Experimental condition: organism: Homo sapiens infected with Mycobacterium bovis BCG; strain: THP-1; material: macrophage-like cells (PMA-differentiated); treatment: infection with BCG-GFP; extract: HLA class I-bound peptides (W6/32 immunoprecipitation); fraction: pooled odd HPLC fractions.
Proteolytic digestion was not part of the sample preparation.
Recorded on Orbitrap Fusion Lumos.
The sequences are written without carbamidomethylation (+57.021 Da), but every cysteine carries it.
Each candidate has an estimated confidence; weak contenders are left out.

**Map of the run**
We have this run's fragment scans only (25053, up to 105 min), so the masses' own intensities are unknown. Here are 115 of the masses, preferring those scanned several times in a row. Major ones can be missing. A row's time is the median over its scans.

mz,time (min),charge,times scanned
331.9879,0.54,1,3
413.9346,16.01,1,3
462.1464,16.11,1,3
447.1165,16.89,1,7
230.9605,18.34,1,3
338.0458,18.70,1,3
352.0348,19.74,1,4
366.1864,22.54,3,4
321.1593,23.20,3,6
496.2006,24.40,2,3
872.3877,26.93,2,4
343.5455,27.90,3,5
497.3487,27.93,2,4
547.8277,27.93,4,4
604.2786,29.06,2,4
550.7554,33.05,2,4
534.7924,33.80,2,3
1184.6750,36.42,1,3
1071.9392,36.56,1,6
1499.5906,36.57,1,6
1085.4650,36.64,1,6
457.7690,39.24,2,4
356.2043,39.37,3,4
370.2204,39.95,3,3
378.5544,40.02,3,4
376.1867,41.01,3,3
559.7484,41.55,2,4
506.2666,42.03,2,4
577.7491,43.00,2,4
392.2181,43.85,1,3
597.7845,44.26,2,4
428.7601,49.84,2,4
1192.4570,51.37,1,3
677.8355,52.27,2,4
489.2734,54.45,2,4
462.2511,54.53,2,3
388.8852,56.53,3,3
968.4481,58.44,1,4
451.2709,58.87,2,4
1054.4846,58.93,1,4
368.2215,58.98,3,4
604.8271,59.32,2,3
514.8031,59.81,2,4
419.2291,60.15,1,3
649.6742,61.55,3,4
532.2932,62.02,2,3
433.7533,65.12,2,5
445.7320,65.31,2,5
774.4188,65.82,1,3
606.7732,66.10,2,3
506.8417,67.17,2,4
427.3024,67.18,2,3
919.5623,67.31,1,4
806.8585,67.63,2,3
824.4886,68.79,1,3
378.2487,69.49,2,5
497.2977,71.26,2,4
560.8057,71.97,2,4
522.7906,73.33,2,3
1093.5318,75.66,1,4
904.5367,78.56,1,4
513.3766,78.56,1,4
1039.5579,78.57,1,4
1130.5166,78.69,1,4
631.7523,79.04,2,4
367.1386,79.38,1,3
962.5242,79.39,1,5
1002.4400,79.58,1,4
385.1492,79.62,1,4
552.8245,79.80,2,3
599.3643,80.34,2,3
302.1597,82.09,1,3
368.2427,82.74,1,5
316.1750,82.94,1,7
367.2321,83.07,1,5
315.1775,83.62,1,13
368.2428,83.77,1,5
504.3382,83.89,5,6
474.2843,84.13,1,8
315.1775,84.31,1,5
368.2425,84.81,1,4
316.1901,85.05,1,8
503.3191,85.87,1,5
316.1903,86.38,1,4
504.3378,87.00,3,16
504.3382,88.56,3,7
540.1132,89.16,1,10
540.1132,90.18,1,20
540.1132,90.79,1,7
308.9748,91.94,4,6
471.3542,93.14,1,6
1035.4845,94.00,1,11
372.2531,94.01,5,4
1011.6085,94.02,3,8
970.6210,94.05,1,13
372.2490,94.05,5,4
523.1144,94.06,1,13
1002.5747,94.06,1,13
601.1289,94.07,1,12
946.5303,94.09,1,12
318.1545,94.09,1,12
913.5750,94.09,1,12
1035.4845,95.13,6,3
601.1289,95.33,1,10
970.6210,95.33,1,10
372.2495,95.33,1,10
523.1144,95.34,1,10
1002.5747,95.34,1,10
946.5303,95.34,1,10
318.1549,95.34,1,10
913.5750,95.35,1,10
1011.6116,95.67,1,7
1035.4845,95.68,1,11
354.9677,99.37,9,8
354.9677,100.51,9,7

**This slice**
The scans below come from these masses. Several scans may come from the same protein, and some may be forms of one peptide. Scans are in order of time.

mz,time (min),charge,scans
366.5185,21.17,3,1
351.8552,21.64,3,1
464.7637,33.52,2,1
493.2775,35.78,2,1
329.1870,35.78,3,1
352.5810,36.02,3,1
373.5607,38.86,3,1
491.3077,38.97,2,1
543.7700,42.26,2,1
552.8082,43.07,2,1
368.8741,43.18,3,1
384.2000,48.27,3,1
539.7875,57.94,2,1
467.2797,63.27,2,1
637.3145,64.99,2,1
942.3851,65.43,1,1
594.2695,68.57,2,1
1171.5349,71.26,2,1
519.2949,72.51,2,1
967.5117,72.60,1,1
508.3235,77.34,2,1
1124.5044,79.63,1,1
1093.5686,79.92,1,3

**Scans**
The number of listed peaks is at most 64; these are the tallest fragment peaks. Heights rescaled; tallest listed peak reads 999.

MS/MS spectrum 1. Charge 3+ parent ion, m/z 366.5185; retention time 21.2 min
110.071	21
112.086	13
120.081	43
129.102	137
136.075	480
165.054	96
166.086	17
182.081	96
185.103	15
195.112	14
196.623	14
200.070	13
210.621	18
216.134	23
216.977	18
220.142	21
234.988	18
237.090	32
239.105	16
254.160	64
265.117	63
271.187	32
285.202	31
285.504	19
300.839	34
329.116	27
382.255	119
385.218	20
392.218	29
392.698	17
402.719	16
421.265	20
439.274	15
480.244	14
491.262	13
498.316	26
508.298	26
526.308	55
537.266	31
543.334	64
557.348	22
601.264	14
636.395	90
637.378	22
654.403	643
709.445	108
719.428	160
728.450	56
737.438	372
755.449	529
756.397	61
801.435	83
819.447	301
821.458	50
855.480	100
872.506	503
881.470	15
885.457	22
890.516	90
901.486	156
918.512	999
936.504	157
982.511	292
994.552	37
Peptide candidates:
* DPRKGSKM(+15.99)Y | good
From: Sorting nexin-9 (SNX9, Q9Y5X1, Homo sapiens)
Identified fragments: 918.512 y8-CH4SO, 136.075 Y immonium, 982.511 y8, 182.081 y1, 265.117 y2-CH4SO, 821.458 y7-CH4SO, 537.266 y5-CH4SO, 329.116 y2, 885.457 y7, 385.218 b7^2, 480.244 y4-CH4SO, 601.264 y5, 112.086 R-NH3 immonium

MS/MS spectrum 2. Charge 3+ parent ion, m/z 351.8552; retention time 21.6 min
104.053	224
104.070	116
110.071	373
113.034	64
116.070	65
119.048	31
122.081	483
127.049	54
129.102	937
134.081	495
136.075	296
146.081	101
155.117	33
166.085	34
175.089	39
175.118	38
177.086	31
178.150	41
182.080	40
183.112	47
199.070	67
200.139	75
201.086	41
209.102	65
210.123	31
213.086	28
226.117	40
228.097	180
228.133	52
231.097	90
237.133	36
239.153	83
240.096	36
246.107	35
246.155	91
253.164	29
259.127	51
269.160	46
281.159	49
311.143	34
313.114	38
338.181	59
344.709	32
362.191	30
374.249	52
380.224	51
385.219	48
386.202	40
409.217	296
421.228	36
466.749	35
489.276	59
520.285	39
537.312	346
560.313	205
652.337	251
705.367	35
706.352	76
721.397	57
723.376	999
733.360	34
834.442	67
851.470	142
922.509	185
Peptide candidates:
* MAKADKARY | firm
From: High mobility group protein B1 (HMGB1, P09429, Homo sapiens)
Identified fragments: 723.376 y6, 537.312 y4, 136.075 Y immonium, 409.217 y3, 652.337 y5, 104.053 M immonium, 922.509 y8, 851.470 y7, 706.352 y6-NH3, 200.139 internal AK, 834.442 y7-NH3, 338.181 y2, 259.127 b5^2, 269.160 y4^2, 386.202 internal AKAD, 182.080 y1, 520.285 y4-NH3, 175.089 a2, 705.367 y6-H2O, 362.191 y6^2

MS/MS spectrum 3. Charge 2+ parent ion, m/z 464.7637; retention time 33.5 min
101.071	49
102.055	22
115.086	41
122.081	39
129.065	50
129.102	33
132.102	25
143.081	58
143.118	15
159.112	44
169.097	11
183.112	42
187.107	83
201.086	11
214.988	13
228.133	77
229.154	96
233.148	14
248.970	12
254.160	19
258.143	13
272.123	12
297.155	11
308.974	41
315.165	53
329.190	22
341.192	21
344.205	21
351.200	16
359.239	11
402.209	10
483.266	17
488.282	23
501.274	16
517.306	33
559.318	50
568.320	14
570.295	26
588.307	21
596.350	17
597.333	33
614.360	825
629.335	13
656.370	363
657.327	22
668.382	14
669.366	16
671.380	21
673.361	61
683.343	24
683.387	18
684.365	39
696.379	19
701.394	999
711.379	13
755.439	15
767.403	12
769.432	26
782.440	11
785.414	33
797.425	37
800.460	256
Peptide candidates:
* GAVSPRQTL | firm
From: WD repeat- and FYVE domain-containing protein 4 (WDFY4, Q6ZS81, Homo sapiens)
Identified fragments: 701.394 y6, 614.360 y5, 800.460 y7, 187.107 internal VS, 228.133 b3, 315.165 b4, 129.065 b2, 101.071 a2, 159.112 internal VS-CO, 684.365 y6-NH3, 797.425 b8, 597.333 y5-NH3, 517.306 y4, 769.432 a8, 132.102 y1, 341.192 internal SPR, 696.379 b7, 254.160 internal PR, 683.387 y6-H2O, 596.350 y5-H2O, 483.266 internal PRQT, 351.200 y6^2, 668.382 a7, 568.320 b6, 233.148 y2, 258.143 internal AVS, 169.097 internal VS-H2O, 297.155 b4-H2O
Probably co-isolated: AAEPAERAL (2+), giving 143.081 b2, 272.123 b3, 359.239 y3, 488.282 y4, 559.318 y5, 656.370 y6, 785.414 y7

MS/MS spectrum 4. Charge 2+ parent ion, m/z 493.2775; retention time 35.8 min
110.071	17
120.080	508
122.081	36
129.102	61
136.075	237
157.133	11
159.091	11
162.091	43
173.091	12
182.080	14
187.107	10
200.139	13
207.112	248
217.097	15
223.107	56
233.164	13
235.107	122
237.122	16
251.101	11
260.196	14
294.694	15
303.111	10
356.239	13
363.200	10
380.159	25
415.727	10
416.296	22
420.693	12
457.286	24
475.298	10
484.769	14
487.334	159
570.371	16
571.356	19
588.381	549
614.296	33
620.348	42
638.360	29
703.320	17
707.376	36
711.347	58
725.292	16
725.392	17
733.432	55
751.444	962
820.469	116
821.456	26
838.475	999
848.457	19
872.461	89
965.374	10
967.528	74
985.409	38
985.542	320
Peptide candidates:
* FSYTARKL | firm
From: C-C motif chemokine 4 (CCL4, P13236, Homo sapiens) (or a close relative)
Identified fragments: 838.475 y7, 751.444 y6, 588.381 y5, 120.080 F immonium, 985.542 p, 207.112 a2, 136.075 Y immonium, 487.334 y4, 235.107 b2, 820.469 y7-H2O, 223.107 internal SY-CO, 733.432 y6-H2O, 821.456 y7-NH3, 380.159 b3-H2O, 457.286 internal TARK, 416.296 y3, 571.356 y5-NH3, 570.371 y5-H2O, 217.097 b2-H2O, 294.694 y5^2, 260.196 y2, 356.239 internal ARK, 173.091 internal TA, 251.101 internal SY

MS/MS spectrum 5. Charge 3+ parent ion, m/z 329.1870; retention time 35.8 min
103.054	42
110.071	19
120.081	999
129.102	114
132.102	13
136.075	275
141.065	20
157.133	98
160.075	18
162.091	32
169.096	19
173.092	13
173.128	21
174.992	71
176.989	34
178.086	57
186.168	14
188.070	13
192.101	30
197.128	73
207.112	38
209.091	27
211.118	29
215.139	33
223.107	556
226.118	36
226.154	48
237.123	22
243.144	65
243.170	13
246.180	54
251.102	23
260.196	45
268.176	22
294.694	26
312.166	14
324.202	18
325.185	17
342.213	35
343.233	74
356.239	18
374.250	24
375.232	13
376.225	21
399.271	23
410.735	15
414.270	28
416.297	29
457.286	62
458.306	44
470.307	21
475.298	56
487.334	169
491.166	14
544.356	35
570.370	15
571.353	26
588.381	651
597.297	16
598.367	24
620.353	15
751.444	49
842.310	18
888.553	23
Same neutral mass as scan 4, in a different charge state and at about the same time. Shared peaks include scan 4's y2, y3, y4, y5, y5^2 and y6.
Peptide candidates:
* FSYTARKL | firm
From: C-C motif chemokine 4 (CCL4, P13236, Homo sapiens) (or a close relative)
Identified fragments: 120.081 F immonium, 588.381 y5, 223.107 internal SY-CO, 136.075 Y immonium, 487.334 y4, 457.286 internal TARK, 751.444 y6, 260.196 y2, 207.112 a2, 416.297 y3, 294.694 y5^2, 571.353 y5-NH3, 399.271 y3-NH3, 251.102 internal SY, 470.307 y4-NH3, 376.225 y6^2, 356.239 internal ARK, 570.370 y5-H2O, 410.735 y7-H2O^2, 132.102 y1, 243.170 y2-NH3, 173.092 internal TA

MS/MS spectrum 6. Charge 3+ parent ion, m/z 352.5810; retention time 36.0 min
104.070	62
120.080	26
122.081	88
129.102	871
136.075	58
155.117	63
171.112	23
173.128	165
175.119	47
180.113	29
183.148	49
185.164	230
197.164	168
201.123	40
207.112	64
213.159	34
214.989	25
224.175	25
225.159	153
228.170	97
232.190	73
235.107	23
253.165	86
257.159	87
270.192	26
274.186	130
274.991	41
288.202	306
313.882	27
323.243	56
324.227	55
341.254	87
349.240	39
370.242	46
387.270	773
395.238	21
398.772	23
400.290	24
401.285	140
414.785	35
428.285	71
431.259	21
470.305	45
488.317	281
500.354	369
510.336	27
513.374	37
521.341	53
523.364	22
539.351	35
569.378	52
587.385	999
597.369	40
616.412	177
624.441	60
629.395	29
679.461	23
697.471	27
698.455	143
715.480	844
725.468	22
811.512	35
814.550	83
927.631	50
Peptide candidates:
* KLVKSIIRV | firm
From: Upstream-binding protein 1 (UBP1, Q9NZI7, Homo sapiens)
Identified fragments: 587.385 y5, 715.480 y6, 387.270 y3, 500.354 y4, 185.164 internal LV-CO, 173.128 internal SI-CO, 225.159 b2-NH3, 698.455 y6-NH3, 274.186 y2, 228.170 internal VK, 341.254 b3, 257.159 y2-NH3, 814.550 y7, 428.285 internal LVKS, 323.243 b3-H2O, 324.227 b3-NH3, 569.378 y5-H2O, 927.631 y8, 370.242 y3-NH3, 470.305 internal SIIR, 201.123 internal SI, 349.240 y6-H2O^2, 539.351 b5-NH3, 213.159 internal LV, 697.471 y6-H2O, 270.192 internal IR, 224.175 b2-H2O, 398.772 y7-H2O^2

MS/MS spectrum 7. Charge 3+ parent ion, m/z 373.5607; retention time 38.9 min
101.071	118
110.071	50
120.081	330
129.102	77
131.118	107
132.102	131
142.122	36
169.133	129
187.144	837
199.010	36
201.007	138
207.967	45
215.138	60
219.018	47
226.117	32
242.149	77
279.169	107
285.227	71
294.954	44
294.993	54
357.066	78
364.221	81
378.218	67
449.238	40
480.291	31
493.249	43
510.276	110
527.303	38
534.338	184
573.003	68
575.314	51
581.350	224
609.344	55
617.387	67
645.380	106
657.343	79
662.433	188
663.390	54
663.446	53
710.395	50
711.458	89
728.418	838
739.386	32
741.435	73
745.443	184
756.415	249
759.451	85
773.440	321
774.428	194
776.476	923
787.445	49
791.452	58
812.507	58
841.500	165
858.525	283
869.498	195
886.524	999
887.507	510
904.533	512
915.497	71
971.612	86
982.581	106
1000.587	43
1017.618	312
Peptide candidates:
* TLQNKRVFL | firm
From: Solute carrier family 2, facilitated glucose transporter member 6 (SLC2A6, Q9UGQ3, Homo sapiens)
Identified fragments: 776.476 y6, 187.144 a2, 904.533 y7, 887.507 y7-NH3, 120.081 F immonium, 1017.618 y8, 662.433 y5, 534.338 y4, 132.102 y1, 101.071 Q immonium, 279.169 y2, 759.451 y6-NH3, 242.149 internal LQ, 741.435 b6, 215.138 b2, 1000.587 y8-NH3, 527.303 internal QNKR

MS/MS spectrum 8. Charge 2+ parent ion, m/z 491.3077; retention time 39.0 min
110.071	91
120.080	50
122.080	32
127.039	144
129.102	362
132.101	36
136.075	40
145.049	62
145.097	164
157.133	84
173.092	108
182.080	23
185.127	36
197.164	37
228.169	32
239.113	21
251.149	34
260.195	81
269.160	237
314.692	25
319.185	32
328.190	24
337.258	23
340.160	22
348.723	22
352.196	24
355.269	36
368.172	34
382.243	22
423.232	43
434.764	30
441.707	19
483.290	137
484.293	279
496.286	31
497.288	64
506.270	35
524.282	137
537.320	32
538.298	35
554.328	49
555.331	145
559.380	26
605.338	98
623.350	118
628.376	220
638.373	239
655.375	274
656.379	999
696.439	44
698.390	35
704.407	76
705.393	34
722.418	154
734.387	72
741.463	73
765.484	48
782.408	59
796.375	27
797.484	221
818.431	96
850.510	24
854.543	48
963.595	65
Peptide candidates:
* ALTHTVVKL | firm
From: Zinc finger MYM-type protein 6 (ZMYM6, O95789, Homo sapiens)
Identified fragments: 797.484 y7, 722.418 b7, 524.282 b5, 623.350 b6, 605.338 b6-H2O, 110.071 H immonium, 157.133 a2, 260.195 y2, 704.407 b7-H2O, 696.439 y6, 423.232 b4, 185.127 b2, 132.101 y1, 506.270 b5-H2O, 496.286 a5, 559.380 y5, 850.510 b8, 352.196 internal LTH, 348.723 y6^2, 340.160 internal THT

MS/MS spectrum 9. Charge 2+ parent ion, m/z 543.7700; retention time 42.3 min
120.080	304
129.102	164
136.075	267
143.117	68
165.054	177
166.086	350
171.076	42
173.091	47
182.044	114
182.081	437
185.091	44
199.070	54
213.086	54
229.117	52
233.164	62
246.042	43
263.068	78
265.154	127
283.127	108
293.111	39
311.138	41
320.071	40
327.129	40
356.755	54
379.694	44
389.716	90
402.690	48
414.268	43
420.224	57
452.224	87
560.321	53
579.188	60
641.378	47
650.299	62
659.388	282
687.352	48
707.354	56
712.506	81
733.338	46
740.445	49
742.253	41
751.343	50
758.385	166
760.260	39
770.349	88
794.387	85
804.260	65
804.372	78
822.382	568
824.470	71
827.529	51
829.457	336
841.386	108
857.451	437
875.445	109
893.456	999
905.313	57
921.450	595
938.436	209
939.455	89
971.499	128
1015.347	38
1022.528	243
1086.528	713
Peptide candidates:
* DM(+15.99)KKMTAVF | firm
From: Protein phosphatase 1 regulatory subunit 21 (PPP1R21, Q6ZMI0, Homo sapiens)
Identified fragments: 893.456 a8, 1086.528 p, 921.450 b8, 822.382 b7, 857.451 b8-CH4SO, 166.086 y1, 120.080 F immonium, 758.385 b7-CH4SO, 971.499 y8, 265.154 y2, 452.224 b8-H2O^2, 794.387 a7, 263.068 b2, 804.372 b7-H2O, 824.470 y7, 650.299 b5, 199.070 b2-CH4SO, 751.343 b6, 687.352 b6-CH4SO, 402.690 b7-H2O^2, 733.338 b6-H2O

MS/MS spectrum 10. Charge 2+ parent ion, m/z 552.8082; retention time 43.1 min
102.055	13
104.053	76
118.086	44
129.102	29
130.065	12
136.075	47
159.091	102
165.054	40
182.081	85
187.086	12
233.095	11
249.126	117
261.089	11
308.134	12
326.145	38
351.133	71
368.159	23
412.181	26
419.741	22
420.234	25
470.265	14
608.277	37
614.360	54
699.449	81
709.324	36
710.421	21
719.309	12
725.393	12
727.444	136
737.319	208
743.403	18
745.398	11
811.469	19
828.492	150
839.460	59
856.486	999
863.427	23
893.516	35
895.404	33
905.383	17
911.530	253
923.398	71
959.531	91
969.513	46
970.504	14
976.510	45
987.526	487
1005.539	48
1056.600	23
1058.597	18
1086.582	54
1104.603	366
Peptide candidates:
* KLRSELEMV | firm
From: Target of Myb1 membrane trafficking protein (TOM1, O60784, Homo sapiens)
Identified fragments: 856.486 b7, 987.526 b8, 1104.603 p, 828.492 a7, 727.444 b6, 249.126 y2, 959.531 a8, 699.449 a6, 104.053 M immonium, 839.460 b7-NH3, 614.360 b5, 969.513 b8-H2O, 976.510 y8, 118.086 y1, 420.234 b7-NH3^2, 863.427 y7, 419.741 b7-H2O^2, 710.421 b6-NH3, 970.504 b8-NH3, 102.055 E immonium, 261.089 internal EM, 233.095 internal EM-CO

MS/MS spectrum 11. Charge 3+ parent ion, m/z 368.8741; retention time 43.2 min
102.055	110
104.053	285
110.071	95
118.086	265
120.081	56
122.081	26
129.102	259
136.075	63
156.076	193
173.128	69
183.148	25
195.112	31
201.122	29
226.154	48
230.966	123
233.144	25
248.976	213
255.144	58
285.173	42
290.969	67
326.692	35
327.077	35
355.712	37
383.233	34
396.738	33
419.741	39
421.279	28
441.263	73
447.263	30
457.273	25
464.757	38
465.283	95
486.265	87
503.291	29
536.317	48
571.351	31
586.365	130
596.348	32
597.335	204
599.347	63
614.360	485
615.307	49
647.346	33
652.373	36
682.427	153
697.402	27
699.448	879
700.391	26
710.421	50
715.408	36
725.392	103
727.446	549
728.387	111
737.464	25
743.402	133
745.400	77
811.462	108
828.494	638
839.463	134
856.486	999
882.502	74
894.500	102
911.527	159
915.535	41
The same neutral mass as scan 10, in a different charge state and at about the same time. The peaks in common include that scan's b5, b6, b7 and y1.
Peptide candidates:
* KLRSELEMV | firm
From: Target of Myb1 membrane trafficking protein (TOM1, O60784, Homo sapiens)
Identified fragments: 856.486 b7, 699.448 a6, 828.494 a7, 727.446 b6, 614.360 b5, 104.053 M immonium, 118.086 y1, 597.335 b5-NH3, 839.463 b7-NH3, 586.365 a5, 102.055 E immonium, 486.265 internal LRSE, 710.421 b6-NH3, 419.741 b7-H2O^2, 355.712 b6-NH3^2, 596.348 b5-H2O

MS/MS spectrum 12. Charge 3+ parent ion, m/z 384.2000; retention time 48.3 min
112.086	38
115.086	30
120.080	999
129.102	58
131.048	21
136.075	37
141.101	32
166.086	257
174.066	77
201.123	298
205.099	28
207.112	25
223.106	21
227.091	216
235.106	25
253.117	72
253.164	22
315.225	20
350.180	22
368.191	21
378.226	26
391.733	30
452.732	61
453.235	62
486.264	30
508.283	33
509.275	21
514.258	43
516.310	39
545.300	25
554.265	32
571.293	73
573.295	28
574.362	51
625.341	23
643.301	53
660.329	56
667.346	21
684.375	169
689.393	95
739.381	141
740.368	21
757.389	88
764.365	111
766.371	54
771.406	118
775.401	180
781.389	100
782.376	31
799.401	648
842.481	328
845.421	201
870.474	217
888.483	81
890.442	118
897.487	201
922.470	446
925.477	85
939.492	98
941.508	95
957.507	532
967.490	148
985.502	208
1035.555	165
Peptide candidates:
* DLREERVSF | firm
From: Malonate--CoA ligase ACSF3, mitochondrial (ACSF3, Q4G176, Homo sapiens)
Identified fragments: 120.080 F immonium, 799.401 b6, 957.507 a8, 922.470 y7, 201.123 a2, 166.086 y1, 985.502 b8, 1035.555 y8, 967.490 b8-H2O, 771.406 a6, 781.389 b6-H2O, 571.293 internal REER, 253.117 y2, 453.235 y7-H2O^2+i, 452.732 y7-H2O^2, 766.371 y6, 643.301 b5, 514.258 b4, 112.086 R-NH3 immonium, 508.283 y4, 782.376 b6-NH3, 486.264 a4, 235.106 y2-H2O, 509.275 y8-H2O^2, 368.191 b3-NH3

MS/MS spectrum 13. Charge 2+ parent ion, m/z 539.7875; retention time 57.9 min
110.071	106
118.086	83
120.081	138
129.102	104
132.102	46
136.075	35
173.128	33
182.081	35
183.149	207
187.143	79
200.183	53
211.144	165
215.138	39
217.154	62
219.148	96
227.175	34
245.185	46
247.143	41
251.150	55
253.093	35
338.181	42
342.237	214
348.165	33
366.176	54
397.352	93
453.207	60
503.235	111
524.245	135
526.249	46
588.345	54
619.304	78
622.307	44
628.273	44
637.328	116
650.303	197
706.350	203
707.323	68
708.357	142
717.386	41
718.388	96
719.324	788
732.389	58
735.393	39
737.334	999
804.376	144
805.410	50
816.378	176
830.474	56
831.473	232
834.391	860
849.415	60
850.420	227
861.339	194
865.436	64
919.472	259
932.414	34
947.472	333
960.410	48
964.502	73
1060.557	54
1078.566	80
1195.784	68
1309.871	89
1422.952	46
Peptide candidates:
* HLDHFSPLI | firm
From: OTU domain-containing protein 1 (OTUD1, Q5VV17, Homo sapiens)
Identified fragments: 737.334 b6, 834.391 b7, 719.324 b6-H2O, 947.472 b8, 919.472 a8, 342.237 y3, 183.149 internal PL-CO, 650.303 b5, 816.378 b7-H2O, 211.144 internal PL, 120.081 F immonium, 503.235 b4, 110.071 H immonium, 1078.566 p, 251.150 b2, 366.176 b3, 245.185 y2, 132.102 y1, 622.307 a5, 338.181 a3, 253.093 internal DH, 227.175 y2-H2O, 348.165 b3-H2O

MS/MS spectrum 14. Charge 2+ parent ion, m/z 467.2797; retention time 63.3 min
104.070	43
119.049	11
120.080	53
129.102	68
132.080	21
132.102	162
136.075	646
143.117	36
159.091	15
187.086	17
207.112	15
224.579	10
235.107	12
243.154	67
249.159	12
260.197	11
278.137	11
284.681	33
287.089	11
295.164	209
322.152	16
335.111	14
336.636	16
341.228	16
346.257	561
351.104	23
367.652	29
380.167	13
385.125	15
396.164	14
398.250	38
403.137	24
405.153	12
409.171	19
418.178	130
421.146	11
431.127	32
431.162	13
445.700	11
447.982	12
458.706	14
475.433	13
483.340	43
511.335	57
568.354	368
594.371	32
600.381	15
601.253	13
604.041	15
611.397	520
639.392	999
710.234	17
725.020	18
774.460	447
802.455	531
Peptide candidates:
* RAIGIGAYL | firm
From: Acetyl-CoA carboxylase 1 (ACACA, Q13085, Homo sapiens) (or a close relative)
Identified fragments: 639.392 b7, 136.075 Y immonium, 802.455 b8, 611.397 a7, 774.460 a8, 568.354 b6, 295.164 y2, 132.102 y1, 511.335 b5, 483.340 a5, 398.250 b4, 284.681 b6^2, 341.228 b3, 207.112 internal AY-CO, 235.107 internal AY

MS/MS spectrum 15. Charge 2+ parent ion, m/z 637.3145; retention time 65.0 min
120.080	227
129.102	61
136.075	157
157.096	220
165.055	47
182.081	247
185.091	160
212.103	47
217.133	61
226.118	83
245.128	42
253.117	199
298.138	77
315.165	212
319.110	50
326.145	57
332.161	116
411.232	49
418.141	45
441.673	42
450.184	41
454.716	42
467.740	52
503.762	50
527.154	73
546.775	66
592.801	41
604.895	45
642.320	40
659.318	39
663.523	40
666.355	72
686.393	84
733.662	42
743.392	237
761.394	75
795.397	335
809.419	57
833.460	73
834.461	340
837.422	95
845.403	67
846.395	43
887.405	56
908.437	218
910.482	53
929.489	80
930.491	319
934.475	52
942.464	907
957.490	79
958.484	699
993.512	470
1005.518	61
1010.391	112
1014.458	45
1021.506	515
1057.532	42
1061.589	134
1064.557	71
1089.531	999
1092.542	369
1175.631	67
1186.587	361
Peptide candidates:
* SPFFERSGLAY | firm
From: Leupaxin (LPXN, O60711, Homo sapiens)
Identified fragments: 1089.531 y9, 942.464 y8, 1021.506 b9, 993.512 a9, 1092.542 b10, 1186.587 y10, 795.397 y7, 182.081 y1, 120.080 F immonium, 157.096 a2, 253.117 y2, 185.091 b2, 136.075 Y immonium, 332.161 b3, 666.355 y6, 546.775 b10^2, 217.133 internal PF-CO, 245.128 internal PF, 454.716 b8^2

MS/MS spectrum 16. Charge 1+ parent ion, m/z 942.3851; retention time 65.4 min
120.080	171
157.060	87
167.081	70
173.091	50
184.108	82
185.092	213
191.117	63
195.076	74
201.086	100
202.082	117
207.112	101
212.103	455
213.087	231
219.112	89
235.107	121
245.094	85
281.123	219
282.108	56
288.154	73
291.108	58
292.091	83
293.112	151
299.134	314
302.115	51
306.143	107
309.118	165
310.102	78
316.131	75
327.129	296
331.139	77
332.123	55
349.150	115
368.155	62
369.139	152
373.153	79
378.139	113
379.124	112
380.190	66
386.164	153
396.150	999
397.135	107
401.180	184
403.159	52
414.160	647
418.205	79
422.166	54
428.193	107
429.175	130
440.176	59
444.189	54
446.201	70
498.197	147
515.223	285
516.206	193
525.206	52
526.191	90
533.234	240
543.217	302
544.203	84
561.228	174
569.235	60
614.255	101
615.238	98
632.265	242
Peptide candidates:
* DPNSFAEY | firm
From: Protein Bop (RTL10, Q7L3V2, Homo sapiens)
Identified fragments: 396.150 b4-H2O, 414.160 b4, 212.103 internal PN, 299.134 a3, 543.217 b5-H2O, 327.129 b3, 632.265 b6, 533.234 a5, 213.087 b2, 185.092 a2, 561.228 b5, 120.080 F immonium, 386.164 a4, 293.112 y2-H2O, 235.107 internal SF, 202.082 internal NS, 349.150 internal NSF, 306.143 internal SFA, 397.135 b4-NH3, 207.112 internal SF-CO, 614.255 b6-H2O, 201.086 internal AE, 615.238 b6-NH3, 219.112 internal FA, 544.203 b5-NH3, 184.108 internal PN-CO, 331.139 internal NSF-H2O, 446.201 internal PNSF, 191.117 internal FA-CO, 173.091 internal AE-CO

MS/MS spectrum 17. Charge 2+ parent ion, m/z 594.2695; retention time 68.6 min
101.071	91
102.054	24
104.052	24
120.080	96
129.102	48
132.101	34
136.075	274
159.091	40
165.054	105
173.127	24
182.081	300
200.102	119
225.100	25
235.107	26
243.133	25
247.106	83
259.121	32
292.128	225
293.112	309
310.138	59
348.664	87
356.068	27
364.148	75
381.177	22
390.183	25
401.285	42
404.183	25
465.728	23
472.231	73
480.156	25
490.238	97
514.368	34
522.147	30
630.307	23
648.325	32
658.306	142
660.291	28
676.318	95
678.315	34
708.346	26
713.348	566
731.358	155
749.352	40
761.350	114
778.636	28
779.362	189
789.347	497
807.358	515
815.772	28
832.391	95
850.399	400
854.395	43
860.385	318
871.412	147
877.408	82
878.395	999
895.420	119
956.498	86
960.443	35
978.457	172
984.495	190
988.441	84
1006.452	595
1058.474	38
Peptide candidates:
* EGFRWMAQY | firm
From: Small COPII coat GTPase SAR1B (SAR1B, Q9Y6B6, Homo sapiens)
Identified fragments: 878.395 b7, 1006.452 b8, 807.358 b6, 789.347 b6-H2O, 850.399 a7, 860.385 b7-H2O, 293.112 y2-NH3, 182.081 y1, 136.075 Y immonium, 292.128 y2-H2O, 779.362 a6, 978.457 a8, 658.306 b5-H2O, 200.102 internal AQ, 490.238 b4, 120.080 F immonium, 676.318 b5, 101.071 Q immonium, 988.441 b8-H2O, 364.148 y3-NH3, 472.231 b4-H2O, 310.138 y2, 854.395 y6, 159.091 W immonium, 1058.474 y8, 648.325 a5, 404.183 b6^2, 104.052 M immonium, 102.054 a1, 381.177 y3

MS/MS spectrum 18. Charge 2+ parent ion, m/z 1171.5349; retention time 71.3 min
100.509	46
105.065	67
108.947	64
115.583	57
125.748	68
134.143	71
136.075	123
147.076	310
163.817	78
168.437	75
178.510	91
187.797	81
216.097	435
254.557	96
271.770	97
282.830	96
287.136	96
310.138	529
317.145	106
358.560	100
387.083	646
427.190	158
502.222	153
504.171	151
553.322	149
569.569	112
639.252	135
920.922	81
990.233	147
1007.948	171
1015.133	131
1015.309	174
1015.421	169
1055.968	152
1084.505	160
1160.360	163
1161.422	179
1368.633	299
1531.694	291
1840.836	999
Peptide candidates:
* SQTQGPPDYPRFVESVDEYQ | good
From: Large ribosomal subunit protein mL49 (MRPL49, Q13405, Homo sapiens)
Identified fragments: 1840.836 y15, 310.138 y2, 216.097 b2, 147.076 y1, 1368.633 y11, 1531.694 y12, 1007.948 b18-H2O^2, 427.190 b4-H2O, 502.222 b5, 136.075 Y immonium, 317.145 b3, 287.136 internal TQG, 920.922 y15^2

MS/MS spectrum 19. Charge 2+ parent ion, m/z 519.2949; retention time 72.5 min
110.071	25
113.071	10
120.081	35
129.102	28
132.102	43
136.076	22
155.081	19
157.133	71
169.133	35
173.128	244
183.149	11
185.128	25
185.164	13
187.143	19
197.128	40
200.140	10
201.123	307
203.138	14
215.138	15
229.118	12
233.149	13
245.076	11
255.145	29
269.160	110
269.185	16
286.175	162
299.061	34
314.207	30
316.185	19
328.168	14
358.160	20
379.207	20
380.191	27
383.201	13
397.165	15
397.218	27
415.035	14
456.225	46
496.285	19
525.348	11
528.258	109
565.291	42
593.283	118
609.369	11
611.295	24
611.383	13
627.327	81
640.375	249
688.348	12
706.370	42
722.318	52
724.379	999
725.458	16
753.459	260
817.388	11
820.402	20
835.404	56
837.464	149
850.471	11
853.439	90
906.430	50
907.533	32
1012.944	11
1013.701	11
Peptide candidates:
* SLLPVMQHL | firm
From: G2/mitotic-specific cyclin-B1 (CCNB1, P14635, Homo sapiens)
Identified fragments: 724.379 y6, 201.123 b2, 173.128 a2, 837.464 y7, 593.283 internal PVMQH, 269.160 y2, 528.258 y4, 627.327 y5, 456.225 internal PVMQ, 132.102 y1, 197.128 internal PV, 169.133 internal PV-CO, 314.207 b3, 380.191 y3-NH3, 397.218 y3, 110.071 H immonium, 379.207 y3-H2O, 397.165 internal MQH, 328.168 internal PVM

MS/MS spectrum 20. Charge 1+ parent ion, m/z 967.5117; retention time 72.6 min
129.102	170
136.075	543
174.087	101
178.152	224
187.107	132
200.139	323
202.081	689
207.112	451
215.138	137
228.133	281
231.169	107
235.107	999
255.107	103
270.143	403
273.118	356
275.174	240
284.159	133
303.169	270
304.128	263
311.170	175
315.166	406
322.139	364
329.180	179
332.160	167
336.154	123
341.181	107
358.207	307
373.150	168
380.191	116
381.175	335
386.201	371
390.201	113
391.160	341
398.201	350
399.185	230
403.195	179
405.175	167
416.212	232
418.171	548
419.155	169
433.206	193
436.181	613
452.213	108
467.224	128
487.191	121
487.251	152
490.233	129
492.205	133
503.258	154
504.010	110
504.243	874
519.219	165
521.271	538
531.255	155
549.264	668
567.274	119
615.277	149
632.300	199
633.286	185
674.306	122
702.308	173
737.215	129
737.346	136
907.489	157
Peptide candidates:
* YASNITSVL | firm
From: Acetyl-CoA carboxylase 1 (ACACA, Q13085, Homo sapiens) (or a close relative)
Identified fragments: 235.107 b2, 549.264 b5, 436.181 b4, 418.171 b4-H2O, 136.075 Y immonium, 521.271 a5, 207.112 a2, 315.166 internal SNI, 386.201 internal ASNI, 322.139 b3, 273.118 internal ASN, 416.212 internal SNIT, 632.300 b6-H2O, 633.286 b6-NH3, 329.180 internal NIT, 311.170 internal NIT-H2O, 419.155 b4-NH3, 531.255 b5-H2O, 737.346 b7, 231.169 y2, 255.107 internal ASN-H2O

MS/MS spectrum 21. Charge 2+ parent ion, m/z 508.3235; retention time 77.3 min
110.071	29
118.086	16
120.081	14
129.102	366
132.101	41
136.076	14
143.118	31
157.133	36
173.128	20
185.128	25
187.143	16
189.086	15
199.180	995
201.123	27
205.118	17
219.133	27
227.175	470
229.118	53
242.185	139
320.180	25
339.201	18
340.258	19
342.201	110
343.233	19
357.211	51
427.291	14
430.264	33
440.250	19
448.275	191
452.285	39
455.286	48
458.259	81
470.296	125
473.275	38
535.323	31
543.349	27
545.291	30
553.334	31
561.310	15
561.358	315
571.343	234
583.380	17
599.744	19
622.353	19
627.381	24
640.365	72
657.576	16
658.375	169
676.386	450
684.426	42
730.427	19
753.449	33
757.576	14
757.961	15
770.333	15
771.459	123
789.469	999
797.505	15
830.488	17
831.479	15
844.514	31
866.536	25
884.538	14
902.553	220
Peptide candidates:
* LLLDLKTSL | firm
From: Zinc finger protein 106 (ZNF106, Q9H2Y7, Homo sapiens)
Identified fragments: 789.469 y7, 199.180 a2, 227.175 b2, 676.386 y6, 561.358 y5, 902.553 y8, 448.275 y4, 658.375 y6-H2O, 242.185 internal LK, 470.296 internal LDLK, 771.459 y7-H2O, 342.201 internal LLD, 458.259 internal DLKT, 229.118 internal LD, 357.211 internal DLK, 455.286 b4, 132.101 y1, 430.264 y4-H2O, 219.133 y2, 201.123 y2-H2O, 543.349 y5-H2O, 320.180 y3, 866.536 b8-H2O, 340.258 b3, 343.233 internal LKT, 797.505 b7, 189.086 internal TS, 427.291 a4, 884.538 b8

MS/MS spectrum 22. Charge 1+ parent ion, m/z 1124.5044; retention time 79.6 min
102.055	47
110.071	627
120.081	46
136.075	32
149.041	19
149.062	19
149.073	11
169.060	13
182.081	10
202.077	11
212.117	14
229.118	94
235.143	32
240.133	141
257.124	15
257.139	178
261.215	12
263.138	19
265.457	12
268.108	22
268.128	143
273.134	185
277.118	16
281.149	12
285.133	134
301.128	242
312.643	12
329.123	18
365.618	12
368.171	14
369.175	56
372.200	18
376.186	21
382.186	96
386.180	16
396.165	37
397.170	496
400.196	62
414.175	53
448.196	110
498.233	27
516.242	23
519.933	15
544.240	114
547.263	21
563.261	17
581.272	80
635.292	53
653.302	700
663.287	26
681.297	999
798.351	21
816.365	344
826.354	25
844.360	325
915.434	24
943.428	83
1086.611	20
Peptide candidates:
* (-17.03)-QGVEFHYVY | firm
From: Delta(14)-sterol reductase LBR (LBR, Q14739, Homo sapiens)
Identified fragments: 681.297 b6, 653.302 a6, 110.071 H immonium, 397.170 b4, 816.365 a7, 844.360 b7, 301.128 internal HY, 273.134 internal HY-CO, 257.139 internal FH-CO, 268.128 b3, 240.133 a3, 285.133 internal FH, 544.240 b5, 448.196 internal FHY, 229.118 internal VE, 943.428 b8, 581.272 y4, 400.196 internal HYV, 369.175 a4, 414.175 internal EFH, 102.055 E immonium, 120.081 F immonium, 396.165 internal EFH-H2O, 136.075 Y immonium, 663.287 b6-H2O, 826.354 b7-H2O, 915.434 a8, 516.242 a5, 547.263 internal FHYV, 376.186 internal VEF, 263.138 y2-H2O, 563.261 y4-H2O, 277.118 internal EF, 169.060 b2, 281.149 y2, 182.081 y1

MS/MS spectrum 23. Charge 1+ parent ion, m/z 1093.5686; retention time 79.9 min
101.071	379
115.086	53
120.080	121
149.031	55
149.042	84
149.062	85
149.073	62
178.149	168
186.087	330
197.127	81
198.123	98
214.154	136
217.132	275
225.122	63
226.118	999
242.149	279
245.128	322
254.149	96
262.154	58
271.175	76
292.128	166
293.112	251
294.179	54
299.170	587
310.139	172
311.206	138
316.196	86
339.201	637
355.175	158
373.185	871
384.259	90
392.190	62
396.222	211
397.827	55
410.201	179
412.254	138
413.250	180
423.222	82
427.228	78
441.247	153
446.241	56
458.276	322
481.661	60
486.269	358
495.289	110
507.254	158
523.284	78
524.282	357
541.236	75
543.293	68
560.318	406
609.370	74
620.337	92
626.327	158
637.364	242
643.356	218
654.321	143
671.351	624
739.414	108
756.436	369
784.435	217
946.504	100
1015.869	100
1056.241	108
Peptide candidates:
* FPQIGQIQY | firm
From: Sideroflexin-4 (SFXN4, Q6P4A7, Homo sapiens)
Identified fragments: 373.185 b3, 339.201 internal PQI, 671.351 b6, 299.170 internal QIG, 101.071 Q immonium, 756.436 a7, 486.269 b4, 524.282 internal PQIGQ, 245.128 b2, 458.276 a4, 217.132 a2, 637.364 internal PQIGQI, 643.356 a6, 784.435 b7, 396.222 internal PQIG, 310.139 y2, 292.128 y2-H2O, 654.321 b6-NH3, 412.254 internal IGQI, 120.080 F immonium, 946.504 y8, 423.222 y3, 427.228 internal QIGQ, 543.293 b5

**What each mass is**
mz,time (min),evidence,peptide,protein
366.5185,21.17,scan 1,DPRKGSKM(+15.99)Y,SNX9
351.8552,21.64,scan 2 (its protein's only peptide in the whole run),MAKADKARY,HMGB1 (rests on one peptide)
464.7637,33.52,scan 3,GAVSPRQTL,WDFY4
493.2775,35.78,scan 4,FSYTARKL,CCL4 (or a close relative)
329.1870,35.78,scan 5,FSYTARKL,CCL4 (or a close relative)
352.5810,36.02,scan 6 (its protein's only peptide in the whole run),KLVKSIIRV,UBP1 (rests on one peptide)
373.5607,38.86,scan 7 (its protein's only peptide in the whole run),TLQNKRVFL,SLC2A6 (rests on one peptide)
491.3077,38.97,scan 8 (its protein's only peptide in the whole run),ALTHTVVKL,ZMYM6 (rests on one peptide)
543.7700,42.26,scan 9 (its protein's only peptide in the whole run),DM(+15.99)KKMTAVF,PPP1R21 (rests on one peptide)
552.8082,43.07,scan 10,KLRSELEMV,TOM1
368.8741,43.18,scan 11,KLRSELEMV,TOM1
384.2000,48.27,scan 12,DLREERVSF,ACSF3
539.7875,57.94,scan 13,HLDHFSPLI,OTUD1
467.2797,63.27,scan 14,RAIGIGAYL,ACACA (or a close relative)
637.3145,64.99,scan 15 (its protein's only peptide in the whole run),SPFFERSGLAY,LPXN (rests on one peptide)
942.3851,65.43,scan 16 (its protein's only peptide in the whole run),DPNSFAEY,RTL10 (rests on one peptide)
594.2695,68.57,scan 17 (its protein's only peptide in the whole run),EGFRWMAQY,SAR1B (rests on one peptide)
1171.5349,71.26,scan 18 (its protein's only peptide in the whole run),SQTQGPPDYPRFVESVDEYQ,MRPL49 (rests on one peptide)
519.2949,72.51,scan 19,SLLPVMQHL,CCNB1
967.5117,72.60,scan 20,YASNITSVL,ACACA (or a close relative)
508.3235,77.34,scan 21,LLLDLKTSL,ZNF106
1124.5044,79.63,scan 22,(-17.03)-QGVEFHYVY,LBR
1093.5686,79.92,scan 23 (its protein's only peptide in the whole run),FPQIGQIQY,SFXN4 (rests on one peptide)

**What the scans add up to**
- Scans 14 and 20: 2 peptides of Acetyl-CoA carboxylase 1 (ACACA, Q13085, Homo sapiens). These scans cover residues 925-933 and 1823-1831 of its 2346 residues. Each could also come from a close relative.